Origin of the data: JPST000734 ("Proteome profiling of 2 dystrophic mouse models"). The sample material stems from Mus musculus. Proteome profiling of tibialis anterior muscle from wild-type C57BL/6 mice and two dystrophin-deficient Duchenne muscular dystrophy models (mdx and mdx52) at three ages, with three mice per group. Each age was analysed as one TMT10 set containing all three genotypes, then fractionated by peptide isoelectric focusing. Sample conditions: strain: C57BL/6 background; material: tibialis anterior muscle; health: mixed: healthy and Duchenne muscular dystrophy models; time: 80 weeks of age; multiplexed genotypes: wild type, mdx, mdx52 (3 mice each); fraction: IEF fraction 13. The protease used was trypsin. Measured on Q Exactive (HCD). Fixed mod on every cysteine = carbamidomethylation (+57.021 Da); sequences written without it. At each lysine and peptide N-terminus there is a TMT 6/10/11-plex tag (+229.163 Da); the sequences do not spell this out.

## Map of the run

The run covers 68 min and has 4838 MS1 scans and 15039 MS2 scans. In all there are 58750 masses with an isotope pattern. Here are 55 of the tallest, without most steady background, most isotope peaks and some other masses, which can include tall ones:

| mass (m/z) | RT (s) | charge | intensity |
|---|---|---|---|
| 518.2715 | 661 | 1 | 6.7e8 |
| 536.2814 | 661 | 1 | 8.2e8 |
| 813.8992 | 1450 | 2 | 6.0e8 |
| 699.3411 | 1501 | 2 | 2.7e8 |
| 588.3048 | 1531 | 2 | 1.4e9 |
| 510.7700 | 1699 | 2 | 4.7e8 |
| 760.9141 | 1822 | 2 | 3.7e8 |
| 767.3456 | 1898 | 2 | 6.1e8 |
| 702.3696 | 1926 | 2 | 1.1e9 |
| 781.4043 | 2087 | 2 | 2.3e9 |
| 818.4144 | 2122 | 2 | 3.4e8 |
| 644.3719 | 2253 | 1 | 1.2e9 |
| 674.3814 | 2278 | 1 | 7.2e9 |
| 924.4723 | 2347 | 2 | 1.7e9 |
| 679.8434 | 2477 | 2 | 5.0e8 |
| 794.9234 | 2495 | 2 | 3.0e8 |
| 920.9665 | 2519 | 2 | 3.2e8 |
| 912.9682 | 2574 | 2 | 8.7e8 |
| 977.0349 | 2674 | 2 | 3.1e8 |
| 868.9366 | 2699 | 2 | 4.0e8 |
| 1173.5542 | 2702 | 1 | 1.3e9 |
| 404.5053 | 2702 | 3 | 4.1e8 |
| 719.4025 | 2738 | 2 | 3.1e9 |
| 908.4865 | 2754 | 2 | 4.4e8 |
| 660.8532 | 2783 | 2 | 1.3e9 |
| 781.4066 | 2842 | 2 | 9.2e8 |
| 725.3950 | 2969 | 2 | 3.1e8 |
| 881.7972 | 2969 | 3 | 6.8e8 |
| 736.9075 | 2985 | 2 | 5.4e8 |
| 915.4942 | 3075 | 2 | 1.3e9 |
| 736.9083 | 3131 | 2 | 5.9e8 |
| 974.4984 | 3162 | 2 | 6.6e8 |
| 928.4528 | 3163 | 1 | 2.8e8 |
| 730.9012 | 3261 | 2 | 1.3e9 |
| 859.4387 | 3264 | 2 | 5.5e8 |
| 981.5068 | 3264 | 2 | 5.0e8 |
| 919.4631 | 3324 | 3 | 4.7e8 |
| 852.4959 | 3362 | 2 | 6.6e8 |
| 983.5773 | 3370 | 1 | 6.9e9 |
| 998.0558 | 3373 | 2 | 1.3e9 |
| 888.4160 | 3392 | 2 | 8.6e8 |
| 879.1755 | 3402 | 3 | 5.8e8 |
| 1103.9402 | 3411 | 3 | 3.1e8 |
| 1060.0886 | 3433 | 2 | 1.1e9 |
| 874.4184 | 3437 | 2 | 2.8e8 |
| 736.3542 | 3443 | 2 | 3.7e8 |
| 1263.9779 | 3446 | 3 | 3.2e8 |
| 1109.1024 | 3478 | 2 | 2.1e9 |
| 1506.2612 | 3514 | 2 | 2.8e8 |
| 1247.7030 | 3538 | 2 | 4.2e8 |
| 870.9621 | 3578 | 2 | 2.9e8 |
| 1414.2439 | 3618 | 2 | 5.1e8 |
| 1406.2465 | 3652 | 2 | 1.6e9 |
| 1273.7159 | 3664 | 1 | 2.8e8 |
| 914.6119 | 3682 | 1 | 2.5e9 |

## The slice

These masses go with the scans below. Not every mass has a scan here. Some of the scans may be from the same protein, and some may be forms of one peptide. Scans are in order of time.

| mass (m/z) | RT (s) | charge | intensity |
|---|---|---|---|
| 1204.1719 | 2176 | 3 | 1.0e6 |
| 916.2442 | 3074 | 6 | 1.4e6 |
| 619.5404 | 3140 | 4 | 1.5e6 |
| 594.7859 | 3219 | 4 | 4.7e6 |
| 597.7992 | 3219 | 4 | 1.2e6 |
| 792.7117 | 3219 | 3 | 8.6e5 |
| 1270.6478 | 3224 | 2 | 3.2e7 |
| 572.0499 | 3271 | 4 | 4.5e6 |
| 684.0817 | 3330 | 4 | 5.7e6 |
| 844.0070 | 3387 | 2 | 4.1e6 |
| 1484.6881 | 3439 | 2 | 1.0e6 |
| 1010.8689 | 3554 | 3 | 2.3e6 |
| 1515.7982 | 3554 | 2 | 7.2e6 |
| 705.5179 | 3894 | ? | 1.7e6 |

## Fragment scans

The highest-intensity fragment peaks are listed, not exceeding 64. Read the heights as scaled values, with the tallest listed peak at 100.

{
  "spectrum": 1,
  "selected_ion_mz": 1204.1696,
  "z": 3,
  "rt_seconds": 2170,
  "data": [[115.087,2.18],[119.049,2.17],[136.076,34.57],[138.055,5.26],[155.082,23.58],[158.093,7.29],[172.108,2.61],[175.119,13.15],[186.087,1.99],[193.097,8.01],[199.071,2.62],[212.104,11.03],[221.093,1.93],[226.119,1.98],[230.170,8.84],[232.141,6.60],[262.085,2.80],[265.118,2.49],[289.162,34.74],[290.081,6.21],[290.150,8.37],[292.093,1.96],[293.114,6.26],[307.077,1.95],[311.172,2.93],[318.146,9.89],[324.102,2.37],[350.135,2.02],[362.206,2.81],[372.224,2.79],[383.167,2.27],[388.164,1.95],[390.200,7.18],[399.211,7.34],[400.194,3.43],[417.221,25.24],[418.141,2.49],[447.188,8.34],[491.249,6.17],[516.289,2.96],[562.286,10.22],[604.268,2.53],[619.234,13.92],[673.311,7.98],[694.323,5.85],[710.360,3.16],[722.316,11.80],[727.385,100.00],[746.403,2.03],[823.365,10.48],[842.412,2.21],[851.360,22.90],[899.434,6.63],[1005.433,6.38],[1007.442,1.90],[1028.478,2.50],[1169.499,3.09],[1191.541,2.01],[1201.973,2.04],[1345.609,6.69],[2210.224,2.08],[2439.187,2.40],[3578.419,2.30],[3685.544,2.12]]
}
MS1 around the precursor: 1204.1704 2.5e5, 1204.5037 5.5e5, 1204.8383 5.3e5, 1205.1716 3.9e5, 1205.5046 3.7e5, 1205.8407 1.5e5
Sequences that fit: {"CTACEPGYTGQYCEQCAPGYEGDPNVQGGR": "confident, 99%"}
From: Basement membrane-specific heparan sulfate proteoglycan core protein (Hspg2, E9PZ16)
Ions assigned: Y immonium (136.076) | internal PG (155.082) | y1-NH3 (158.093) | y1 (175.119) | internal GQ (186.087) | internal GY-CO (193.097) | internal PN (212.104) | internal GY (221.093) | internal APG (226.119) | cleaved tag (230.170) | y2 (232.141) | internal CE-CO (262.085) | internal YT (265.118) | y3 (289.162) | internal CE (290.081) | internal YE (293.114) | internal PNV (311.172) | internal PGY (318.146) | internal YC (324.102) | internal GYE (350.135) | a1 (362.206) | b1 (390.200) | y4-H2O (399.211) | y4-NH3 (400.194) | y4 (417.221) | internal CEQ (418.141) | internal EPGY (447.188) | b2 (491.249) | y5 (516.289) | b3 (562.286) | internal PGYEGD (619.234) | y13 2+ (673.311) | a4 (694.323) | y7-NH3 (710.360) | b4 (722.316) | y7 (727.385) | a5 (823.365) | y8 (842.412) | b5 (851.360) | y9 (899.434) | b7 (1005.433) | y10 (1028.478) | y11 (1191.541) | y13 (1345.609)

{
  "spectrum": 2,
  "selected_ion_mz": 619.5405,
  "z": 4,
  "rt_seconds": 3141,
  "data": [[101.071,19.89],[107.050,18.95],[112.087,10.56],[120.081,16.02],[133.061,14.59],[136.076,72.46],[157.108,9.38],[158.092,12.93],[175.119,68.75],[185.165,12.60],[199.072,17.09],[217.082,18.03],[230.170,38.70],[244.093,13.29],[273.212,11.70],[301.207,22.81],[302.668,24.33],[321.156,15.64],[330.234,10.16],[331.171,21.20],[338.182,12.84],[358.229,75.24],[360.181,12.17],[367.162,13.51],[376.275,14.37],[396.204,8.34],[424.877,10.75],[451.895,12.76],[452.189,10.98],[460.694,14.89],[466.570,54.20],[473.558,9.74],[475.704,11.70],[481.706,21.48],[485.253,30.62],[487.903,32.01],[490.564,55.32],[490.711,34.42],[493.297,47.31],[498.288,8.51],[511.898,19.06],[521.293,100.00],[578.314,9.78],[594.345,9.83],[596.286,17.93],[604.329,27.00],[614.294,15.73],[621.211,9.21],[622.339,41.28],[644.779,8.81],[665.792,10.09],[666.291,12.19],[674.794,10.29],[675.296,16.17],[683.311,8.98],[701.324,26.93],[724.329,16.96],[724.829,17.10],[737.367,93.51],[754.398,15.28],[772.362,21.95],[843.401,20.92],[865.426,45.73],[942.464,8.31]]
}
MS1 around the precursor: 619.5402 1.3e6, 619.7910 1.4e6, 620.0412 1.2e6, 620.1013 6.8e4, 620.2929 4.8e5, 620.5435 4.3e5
Sequences that fit: {"AGYTDQVVIGM[Oxidation]DVAASEFYR with a potassium ion in place of a proton (+37.956 Da); the site is not settled": "fairly confident, 90%"}
From: Alpha-enolase (Eno1, P17182)
Ions assigned: Q immonium (101.071) | R-NH3 immonium (112.087) | F immonium (120.081) | Y immonium (136.076) | y1-H2O (157.108) | y1-NH3 (158.092) | y1 (175.119) | internal TD-H2O (199.072) | internal TD (217.082) | cleaved tag (230.170) | internal DQ (244.093) | a1 (273.212) | b1 (301.207) | y2-NH3 (321.156) | a2 (330.234) | y2 (338.182) | b2 (358.229) | y3 (485.253) | a3 (493.297) | b3 (521.293) | a4 (594.345) | y4-H2O (596.286) | b4-H2O (604.329) | y4 (614.294) | b4 (622.339) | y5-H2O (683.311) | y5 (701.324) | b5 (737.367) | y6 (772.362) | y7 (843.401) | b6 (865.426) | y8 (942.464)

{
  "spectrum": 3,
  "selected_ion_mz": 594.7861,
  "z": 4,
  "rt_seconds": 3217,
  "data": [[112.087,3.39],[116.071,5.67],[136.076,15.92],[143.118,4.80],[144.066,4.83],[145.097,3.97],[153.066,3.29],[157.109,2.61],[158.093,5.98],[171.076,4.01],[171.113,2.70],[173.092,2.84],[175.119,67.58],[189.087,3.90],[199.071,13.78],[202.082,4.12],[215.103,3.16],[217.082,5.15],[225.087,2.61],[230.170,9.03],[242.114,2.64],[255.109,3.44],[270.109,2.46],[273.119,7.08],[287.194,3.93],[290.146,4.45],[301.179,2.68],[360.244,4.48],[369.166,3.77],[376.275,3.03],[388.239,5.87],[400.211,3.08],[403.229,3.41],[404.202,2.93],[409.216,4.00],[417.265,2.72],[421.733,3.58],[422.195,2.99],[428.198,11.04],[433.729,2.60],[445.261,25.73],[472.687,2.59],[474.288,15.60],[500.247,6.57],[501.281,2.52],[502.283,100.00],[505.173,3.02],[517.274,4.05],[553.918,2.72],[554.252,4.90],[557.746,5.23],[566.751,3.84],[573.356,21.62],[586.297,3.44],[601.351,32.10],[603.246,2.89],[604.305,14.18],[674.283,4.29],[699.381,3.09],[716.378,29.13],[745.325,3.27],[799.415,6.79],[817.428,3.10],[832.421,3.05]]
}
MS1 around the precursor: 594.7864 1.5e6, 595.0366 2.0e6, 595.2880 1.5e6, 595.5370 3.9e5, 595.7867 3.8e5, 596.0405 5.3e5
Sequences that fit: {"GTGGVDTAAVADVYDISNIDR with a calcium ion in place of two protons (+37.947 Da) (unlocalised)": "fairly confident, 90%"}
From: Creatine kinase S-type, mitochondrial (Ckmt2, Q6P8J7)
Ions assigned: R-NH3 immonium (112.087) | Y immonium (136.076) | internal AV-CO (143.118) | internal TA-CO (145.097) | y1-H2O (157.109) | y1-NH3 (158.093) | internal AV (171.113) | internal TA (173.092) | y1 (175.119) | internal DT-CO (189.087) | internal DT-H2O (199.071) | internal SN (202.082) | internal VD (215.103) | internal DT (217.082) | cleaved tag (230.170) | y2-NH3 (273.119) | b1 (287.194) | y2 (290.146) | a2 (360.244) | b2 (388.239) | y3 (403.229) | a3 (417.265) | b3 (445.261) | a4 (474.288) | y4-NH3 (500.247) | b4 (502.283) | y4 (517.274) | a5 (573.356) | y5-H2O (586.297) | b5 (601.351) | y5 (604.305) | y6-H2O (699.381) | b6 (716.378) | b7-H2O (799.415) | b7 (817.428) | y7 (832.421)

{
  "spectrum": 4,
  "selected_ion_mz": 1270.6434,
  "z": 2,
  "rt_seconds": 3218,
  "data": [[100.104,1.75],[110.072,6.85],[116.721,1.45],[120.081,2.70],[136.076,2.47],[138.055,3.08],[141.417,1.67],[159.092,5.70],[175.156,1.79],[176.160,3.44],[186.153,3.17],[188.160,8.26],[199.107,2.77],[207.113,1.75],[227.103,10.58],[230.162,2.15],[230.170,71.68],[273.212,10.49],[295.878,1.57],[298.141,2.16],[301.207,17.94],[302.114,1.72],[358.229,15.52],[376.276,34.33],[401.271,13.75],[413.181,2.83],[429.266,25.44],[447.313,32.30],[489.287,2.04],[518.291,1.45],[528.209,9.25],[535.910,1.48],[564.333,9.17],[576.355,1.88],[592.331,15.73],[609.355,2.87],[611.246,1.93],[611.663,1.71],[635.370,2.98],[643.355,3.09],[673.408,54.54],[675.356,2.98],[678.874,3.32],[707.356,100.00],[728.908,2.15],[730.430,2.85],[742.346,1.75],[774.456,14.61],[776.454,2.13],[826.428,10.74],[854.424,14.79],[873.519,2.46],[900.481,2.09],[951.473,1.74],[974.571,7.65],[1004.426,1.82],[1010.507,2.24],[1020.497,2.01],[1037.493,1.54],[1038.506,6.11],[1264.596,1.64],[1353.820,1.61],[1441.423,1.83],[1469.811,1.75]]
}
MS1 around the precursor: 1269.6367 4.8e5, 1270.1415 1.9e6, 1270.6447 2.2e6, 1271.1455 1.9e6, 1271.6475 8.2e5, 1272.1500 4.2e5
Sequences that fit: unassigned

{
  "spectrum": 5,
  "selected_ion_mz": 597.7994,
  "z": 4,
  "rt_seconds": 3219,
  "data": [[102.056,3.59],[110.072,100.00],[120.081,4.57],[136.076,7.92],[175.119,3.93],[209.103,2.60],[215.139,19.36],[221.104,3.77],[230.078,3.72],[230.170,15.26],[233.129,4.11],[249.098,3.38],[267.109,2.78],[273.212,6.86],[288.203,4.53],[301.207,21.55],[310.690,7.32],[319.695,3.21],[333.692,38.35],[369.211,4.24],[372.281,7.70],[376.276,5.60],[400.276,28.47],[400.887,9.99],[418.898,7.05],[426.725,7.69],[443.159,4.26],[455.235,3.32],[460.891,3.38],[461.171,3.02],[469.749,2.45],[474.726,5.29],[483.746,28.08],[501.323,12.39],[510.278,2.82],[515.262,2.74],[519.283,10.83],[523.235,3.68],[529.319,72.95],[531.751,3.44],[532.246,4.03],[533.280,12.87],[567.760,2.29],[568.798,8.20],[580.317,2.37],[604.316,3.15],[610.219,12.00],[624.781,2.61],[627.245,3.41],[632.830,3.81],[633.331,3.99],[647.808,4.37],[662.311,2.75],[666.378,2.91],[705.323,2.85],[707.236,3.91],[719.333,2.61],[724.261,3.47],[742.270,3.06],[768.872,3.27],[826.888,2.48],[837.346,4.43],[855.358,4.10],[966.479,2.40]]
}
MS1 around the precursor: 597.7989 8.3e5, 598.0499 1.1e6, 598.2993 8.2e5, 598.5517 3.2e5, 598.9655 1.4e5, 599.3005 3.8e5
Sequences that fit: {"AVEHADGGVAAGVAVLDNPYPV + a calcium ion in place of two protons (+37.947 Da) (site open)": "fairly confident, 90%"}
From: Glutathione synthetase (Gss, P51855)
Ions assigned: E immonium (102.056) | H immonium (110.072) | Y immonium (136.076) | internal HA (209.103) | y2 (215.139) | internal DGG (230.078) | cleaved tag (230.170) | internal EH-H2O (249.098) | internal EH (267.109) | a1 (273.212) | b1 (301.207) | b4 2+ (333.692) | b5 2+ (369.211) | a2 (372.281) | b2 (400.276) | b6 2+ (426.725) | b7 2+ (455.235) | b8 2+ (483.746) | a3 (501.323) | b3 (529.319) | b9 2+ (533.280) | b10 2+ (568.798) | b11 2+ (604.316) | b12 2+ (632.830) | b12 2+ isotope (633.331) | b4 (666.378) | y6-H2O (724.261) | y6 (742.270) | y7-H2O (837.346) | y7 (855.358) | b8 (966.479)

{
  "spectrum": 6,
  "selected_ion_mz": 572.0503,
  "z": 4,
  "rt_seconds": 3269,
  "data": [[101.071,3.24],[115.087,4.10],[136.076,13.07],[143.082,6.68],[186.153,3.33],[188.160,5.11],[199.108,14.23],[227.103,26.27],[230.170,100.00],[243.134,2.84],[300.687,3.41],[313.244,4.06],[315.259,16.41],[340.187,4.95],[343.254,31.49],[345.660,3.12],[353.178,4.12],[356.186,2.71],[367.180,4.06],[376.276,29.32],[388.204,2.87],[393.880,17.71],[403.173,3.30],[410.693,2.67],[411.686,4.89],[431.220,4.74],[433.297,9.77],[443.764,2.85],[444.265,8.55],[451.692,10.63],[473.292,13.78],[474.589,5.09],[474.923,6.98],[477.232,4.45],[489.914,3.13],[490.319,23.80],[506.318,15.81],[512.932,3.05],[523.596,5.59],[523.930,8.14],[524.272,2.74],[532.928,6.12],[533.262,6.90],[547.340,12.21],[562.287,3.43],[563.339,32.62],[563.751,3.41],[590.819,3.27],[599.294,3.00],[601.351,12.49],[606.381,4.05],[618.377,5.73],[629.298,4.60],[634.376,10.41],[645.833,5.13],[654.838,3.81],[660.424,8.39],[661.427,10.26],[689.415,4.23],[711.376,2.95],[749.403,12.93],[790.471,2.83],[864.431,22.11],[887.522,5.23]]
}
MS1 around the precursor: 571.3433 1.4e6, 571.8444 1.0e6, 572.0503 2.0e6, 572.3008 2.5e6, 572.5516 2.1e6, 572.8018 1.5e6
Sequences that fit: {"IYGADDIELLPEAQNK and a calcium ion in place of two protons (+37.947 Da), position not fixed by the fragments": "fairly confident, 90%"}
From: C-1-tetrahydrofolate synthase, cytoplasmic (Mthfd1, Q922D8)
Ions assigned: Q immonium (101.071) | Y immonium (136.076) | cleaved tag (230.170) | internal IE (243.134) | a1 (315.259) | b1 (343.254) | y1 (376.276) | y2-NH3 (473.292) | y6 2+ (477.232) | y2 (490.319) | b2 (506.318) | b3 (563.339) | y3-NH3 (601.351) | a4 (606.381) | y3 (618.377) | b4 (634.376) | y9-H2O 2+ (645.833) | y9 2+ (654.838) | y4 (689.415) | y10 2+ (711.376) | b5 (749.403) | b6 (864.431)

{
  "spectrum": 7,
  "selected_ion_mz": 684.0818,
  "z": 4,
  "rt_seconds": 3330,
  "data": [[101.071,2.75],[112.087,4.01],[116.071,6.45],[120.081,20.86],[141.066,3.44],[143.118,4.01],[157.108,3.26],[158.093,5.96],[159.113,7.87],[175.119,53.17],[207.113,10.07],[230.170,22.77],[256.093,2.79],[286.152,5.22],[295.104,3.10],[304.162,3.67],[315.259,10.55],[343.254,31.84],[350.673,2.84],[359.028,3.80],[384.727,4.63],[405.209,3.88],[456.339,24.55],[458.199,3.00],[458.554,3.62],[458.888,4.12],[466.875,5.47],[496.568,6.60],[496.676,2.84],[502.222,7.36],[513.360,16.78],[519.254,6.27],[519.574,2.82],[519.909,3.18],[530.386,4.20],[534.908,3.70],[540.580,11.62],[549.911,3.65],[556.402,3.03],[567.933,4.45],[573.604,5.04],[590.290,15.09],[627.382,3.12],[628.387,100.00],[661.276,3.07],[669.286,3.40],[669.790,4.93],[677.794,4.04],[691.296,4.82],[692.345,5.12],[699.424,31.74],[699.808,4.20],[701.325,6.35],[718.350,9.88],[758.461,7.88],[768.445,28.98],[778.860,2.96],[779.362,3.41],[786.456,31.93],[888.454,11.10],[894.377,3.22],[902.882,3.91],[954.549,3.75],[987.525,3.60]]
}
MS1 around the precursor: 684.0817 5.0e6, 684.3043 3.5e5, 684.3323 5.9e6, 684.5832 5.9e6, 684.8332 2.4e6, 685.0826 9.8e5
Sequences that fit: {"LLGDASVSFTDNCVVGIQANTER plus a calcium ion in place of two protons (+37.947 Da), site not determined": "fairly confident, 90%"}
From: Fumarate hydratase, mitochondrial (Fh, P97807)
Ions assigned: Q immonium (101.071) | R-NH3 immonium (112.087) | F immonium (120.081) | y1-H2O (157.108) | y1-NH3 (158.093) | y1 (175.119) | cleaved tag (230.170) | y2-H2O (286.152) | y2 (304.162) | a1 (315.259) | b1 (343.254) | y6-H2O 2+ (350.673) | y3 (405.209) | b2 (456.339) | y4-NH3 (502.222) | b3 (513.360) | y4 (519.254) | y5 (590.290) | b4 (628.387) | b5 (699.424) | y6-NH3 (701.325) | y6 (718.350) | a6 (758.461) | b6-H2O (768.445) | b6 (786.456) | y8 (888.454) | b8-H2O (954.549) | y9 (987.525)

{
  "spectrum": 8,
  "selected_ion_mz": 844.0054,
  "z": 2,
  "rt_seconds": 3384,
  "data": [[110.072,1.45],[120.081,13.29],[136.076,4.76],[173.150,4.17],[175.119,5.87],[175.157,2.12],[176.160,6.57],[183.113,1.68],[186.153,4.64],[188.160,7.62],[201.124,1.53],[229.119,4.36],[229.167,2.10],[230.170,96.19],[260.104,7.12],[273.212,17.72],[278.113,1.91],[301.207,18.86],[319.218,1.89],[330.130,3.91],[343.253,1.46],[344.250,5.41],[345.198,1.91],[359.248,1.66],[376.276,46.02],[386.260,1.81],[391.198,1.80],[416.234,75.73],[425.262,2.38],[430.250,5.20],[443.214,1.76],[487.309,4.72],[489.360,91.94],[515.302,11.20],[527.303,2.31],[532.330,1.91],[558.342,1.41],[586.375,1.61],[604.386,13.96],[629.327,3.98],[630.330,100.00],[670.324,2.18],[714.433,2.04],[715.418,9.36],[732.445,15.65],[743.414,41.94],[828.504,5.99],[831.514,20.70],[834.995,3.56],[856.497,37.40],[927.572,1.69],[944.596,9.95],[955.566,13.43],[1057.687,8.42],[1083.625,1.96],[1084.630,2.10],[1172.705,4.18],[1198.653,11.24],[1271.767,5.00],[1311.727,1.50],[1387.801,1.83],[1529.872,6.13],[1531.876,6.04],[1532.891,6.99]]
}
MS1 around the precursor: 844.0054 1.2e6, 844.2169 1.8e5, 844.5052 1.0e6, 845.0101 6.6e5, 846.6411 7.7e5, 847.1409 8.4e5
Sequences that fit: {"ADVDLIVQDLK": "confident, 99%"}
From: Selenocysteine lyase (Scly, Q9JLI6)
Ions assigned: internal DL-CO (201.124) | internal DL (229.119) | cleaved tag (230.170) | a1 (273.212) | b1 (301.207) | internal DVD (330.130) | y1-NH3 (359.248) | y1 (376.276) | b2 (416.234) | internal DVDL (443.214) | a3 (487.309) | y2 (489.360) | b3 (515.302) | y3-H2O (586.375) | y3 (604.386) | b4 (630.330) | y4-H2O (714.433) | y4-NH3 (715.418) | y4 (732.445) | b5 (743.414) | a6 (828.504) | y5 (831.514) | prec-H2O 2+ (834.995) | b6 (856.497) | y6-NH3 (927.572) | y6 (944.596) | b7 (955.566) | y7 (1057.687) | b8 (1083.625) | b8 isotope (1084.630) | y8 (1172.705) | b9 (1198.653) | y9 (1271.767) | b10 (1311.727)

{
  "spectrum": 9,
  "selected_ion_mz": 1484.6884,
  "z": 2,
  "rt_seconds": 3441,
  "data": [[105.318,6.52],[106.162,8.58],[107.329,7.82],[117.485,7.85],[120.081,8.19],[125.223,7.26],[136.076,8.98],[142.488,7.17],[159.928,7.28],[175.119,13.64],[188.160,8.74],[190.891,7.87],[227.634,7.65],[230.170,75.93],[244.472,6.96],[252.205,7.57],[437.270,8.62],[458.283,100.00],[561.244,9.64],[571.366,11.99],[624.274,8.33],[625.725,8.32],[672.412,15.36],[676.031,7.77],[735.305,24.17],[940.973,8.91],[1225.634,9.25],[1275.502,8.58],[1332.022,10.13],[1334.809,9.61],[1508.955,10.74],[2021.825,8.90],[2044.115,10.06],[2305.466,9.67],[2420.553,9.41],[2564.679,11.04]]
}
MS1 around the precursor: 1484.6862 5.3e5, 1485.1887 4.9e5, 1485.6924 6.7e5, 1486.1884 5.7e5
Sequences that fit: {"LDLTYSFLGSQGVGQCYDSSPCER": "fairly confident, 90%"}
From: Basement membrane-specific heparan sulfate proteoglycan core protein (Hspg2, E9PZ16)
Ions assigned: F immonium (120.081) | Y immonium (136.076) | y1 (175.119) | cleaved tag (230.170) | b2 (458.283) | y4 (561.244) | b3 (571.366) | b4 (672.412) | y6 (735.305)

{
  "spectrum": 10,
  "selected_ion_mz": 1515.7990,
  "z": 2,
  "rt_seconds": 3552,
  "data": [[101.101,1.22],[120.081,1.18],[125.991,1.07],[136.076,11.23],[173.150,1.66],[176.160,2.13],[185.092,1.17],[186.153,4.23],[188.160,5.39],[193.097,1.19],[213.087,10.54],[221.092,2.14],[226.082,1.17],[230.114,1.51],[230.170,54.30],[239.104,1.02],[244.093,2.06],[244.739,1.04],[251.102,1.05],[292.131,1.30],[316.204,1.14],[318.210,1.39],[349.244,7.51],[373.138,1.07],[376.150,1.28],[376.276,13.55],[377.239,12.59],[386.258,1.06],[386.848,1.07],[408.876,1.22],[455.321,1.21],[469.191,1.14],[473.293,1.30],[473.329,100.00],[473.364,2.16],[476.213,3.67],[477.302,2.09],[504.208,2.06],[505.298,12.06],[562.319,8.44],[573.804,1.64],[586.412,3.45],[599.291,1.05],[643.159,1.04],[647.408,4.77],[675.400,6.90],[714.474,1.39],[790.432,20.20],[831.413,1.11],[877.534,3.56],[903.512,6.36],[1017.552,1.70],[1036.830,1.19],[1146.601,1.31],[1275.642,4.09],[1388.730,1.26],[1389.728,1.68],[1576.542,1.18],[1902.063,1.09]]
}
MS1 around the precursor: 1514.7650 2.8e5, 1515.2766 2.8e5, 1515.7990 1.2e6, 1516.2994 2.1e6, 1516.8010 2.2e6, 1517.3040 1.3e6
Sequences that fit: {"FQGLDLNEELYLGGYPDYGAIPK": "confident, 99%"}
From: Basement membrane-specific heparan sulfate proteoglycan core protein (Hspg2, E9PZ16)
Ions assigned: F immonium (120.081) | Y immonium (136.076) | internal PD-CO (185.092) | internal GY-CO (193.097) | internal PD (213.087) | internal GY (221.092) | internal NE-H2O (226.082) | cleaved tag (230.170) | internal NE (244.093) | internal YGA (292.131) | a1 (349.244) | internal NEE (373.138) | internal YPD (376.150) | y1 (376.276) | b1 (377.239) | y2-H2O (455.321) | y2 (473.329) | a2 (477.302) | internal PDYGA (504.208) | b2 (505.298) | b3 (562.319) | y3 (586.412) | a4 (647.408) | b4 (675.400) | y5 (714.474) | b5 (790.432) | y6 (877.534) | b6 (903.512) | b7 (1017.552) | b8 (1146.601) | b9 (1275.642) | b10 (1388.730) | b10 isotope (1389.728)

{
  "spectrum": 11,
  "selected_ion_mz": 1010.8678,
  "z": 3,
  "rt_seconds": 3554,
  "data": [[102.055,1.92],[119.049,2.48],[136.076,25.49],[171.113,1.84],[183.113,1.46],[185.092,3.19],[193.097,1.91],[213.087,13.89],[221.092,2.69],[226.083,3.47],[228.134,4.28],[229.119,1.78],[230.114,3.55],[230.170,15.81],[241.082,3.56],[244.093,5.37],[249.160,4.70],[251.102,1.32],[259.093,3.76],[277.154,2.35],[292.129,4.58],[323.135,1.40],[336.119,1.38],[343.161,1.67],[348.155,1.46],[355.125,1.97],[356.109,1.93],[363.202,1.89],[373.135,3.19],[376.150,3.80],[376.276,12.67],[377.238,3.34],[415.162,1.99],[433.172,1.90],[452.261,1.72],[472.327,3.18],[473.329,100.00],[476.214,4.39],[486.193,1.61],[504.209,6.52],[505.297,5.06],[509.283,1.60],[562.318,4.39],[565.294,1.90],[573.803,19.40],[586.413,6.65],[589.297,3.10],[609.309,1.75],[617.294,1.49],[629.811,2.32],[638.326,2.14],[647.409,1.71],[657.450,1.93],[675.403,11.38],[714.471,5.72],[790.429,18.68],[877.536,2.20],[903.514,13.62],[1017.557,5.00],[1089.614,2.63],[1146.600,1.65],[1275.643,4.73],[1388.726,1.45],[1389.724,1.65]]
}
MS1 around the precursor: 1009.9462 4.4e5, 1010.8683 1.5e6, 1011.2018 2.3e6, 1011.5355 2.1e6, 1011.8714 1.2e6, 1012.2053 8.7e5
Same neutral mass as scan 10, at another charge and at about the same time. Recurring here: that scan's b8, b9, b10, y1, y2, y3, y5 and y6.
Sequences that fit: {"FQGLDLNEELYLGGYPDYGAIPK": "confident, 99%"}
From: Basement membrane-specific heparan sulfate proteoglycan core protein (Hspg2, E9PZ16)
Ions assigned: E immonium (102.055) | Y immonium (136.076) | internal GL (171.113) | internal PD-CO (185.092) | internal GY-CO (193.097) | internal PD (213.087) | internal GY (221.092) | internal NE-H2O (226.083) | internal LN (228.134) | internal LD (229.119) | cleaved tag (230.170) | internal EE-H2O (241.082) | internal NE (244.093) | internal LY-CO (249.160) | internal EE (259.093) | internal LY (277.154) | internal YGA (292.129) | internal DYG (336.119) | internal DLN (343.161) | internal NEE-H2O (355.125) | internal NEE (373.135) | internal YPD (376.150) | y1 (376.276) | b1 (377.238) | internal GYPD (433.172) | y2 (473.329) | internal PDYGA (504.209) | b2 (505.297) | b3 (562.318) | y3 (586.413) | internal PDYGAI (617.294) | a4 (647.409) | y4 (657.450) | b4 (675.403) | y5 (714.471) | b5 (790.429) | y6 (877.536) | b6 (903.514) | b7 (1017.557) | y8 (1089.614) | b8 (1146.600) | b9 (1275.643) | b10 (1388.726) | b10 isotope (1389.724)

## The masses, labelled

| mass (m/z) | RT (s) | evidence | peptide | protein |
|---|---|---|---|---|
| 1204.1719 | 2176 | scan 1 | CTACEPGYTGQYCEQCAPGYEGDPNVQGGR | Hspg2 |
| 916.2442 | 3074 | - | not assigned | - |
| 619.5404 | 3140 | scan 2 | AGYTDQVVIGM[Oxidation]DVAASEFYR, carrying a potassium ion in place of a proton (+37.956 Da) at an undetermined site | Eno1 |
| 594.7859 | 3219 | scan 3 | GTGGVDTAAVADVYDISNIDR, carrying a calcium ion in place of two protons (+37.947 Da) at an undetermined site | Ckmt2 |
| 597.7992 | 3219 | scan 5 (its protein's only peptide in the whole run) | AVEHADGGVAAGVAVLDNPYPV, carrying a calcium ion in place of two protons (+37.947 Da) at an undetermined site | Gss (rests on one peptide) |
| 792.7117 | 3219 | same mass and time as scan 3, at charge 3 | GTGGVDTAAVADVYDISNIDR with a calcium ion in place of two protons (+37.947 Da) (unlocalised) | Ckmt2 |
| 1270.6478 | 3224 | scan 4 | not assigned | - |
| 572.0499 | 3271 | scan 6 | IYGADDIELLPEAQNK, carrying a calcium ion in place of two protons (+37.947 Da) at an undetermined site | Mthfd1 |
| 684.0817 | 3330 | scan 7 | LLGDASVSFTDNCVVGIQANTER + a calcium ion in place of two protons (+37.947 Da) (site open) | Fh |
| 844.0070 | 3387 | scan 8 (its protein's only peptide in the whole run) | ADVDLIVQDLK | Scly (rests on one peptide) |
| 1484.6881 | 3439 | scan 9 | LDLTYSFLGSQGVGQCYDSSPCER | Hspg2 |
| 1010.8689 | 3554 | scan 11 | FQGLDLNEELYLGGYPDYGAIPK | Hspg2 |
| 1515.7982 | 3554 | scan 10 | FQGLDLNEELYLGGYPDYGAIPK | Hspg2 |
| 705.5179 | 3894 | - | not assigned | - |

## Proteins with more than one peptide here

- Scans 1, 9, 10 and 11: 3 peptides of Basement membrane-specific heparan sulfate proteoglycan core protein (Hspg2, E9PZ16). These scans cover residues 1638-1667, 3780-3802 and 4080-4103 of its 4383 residues.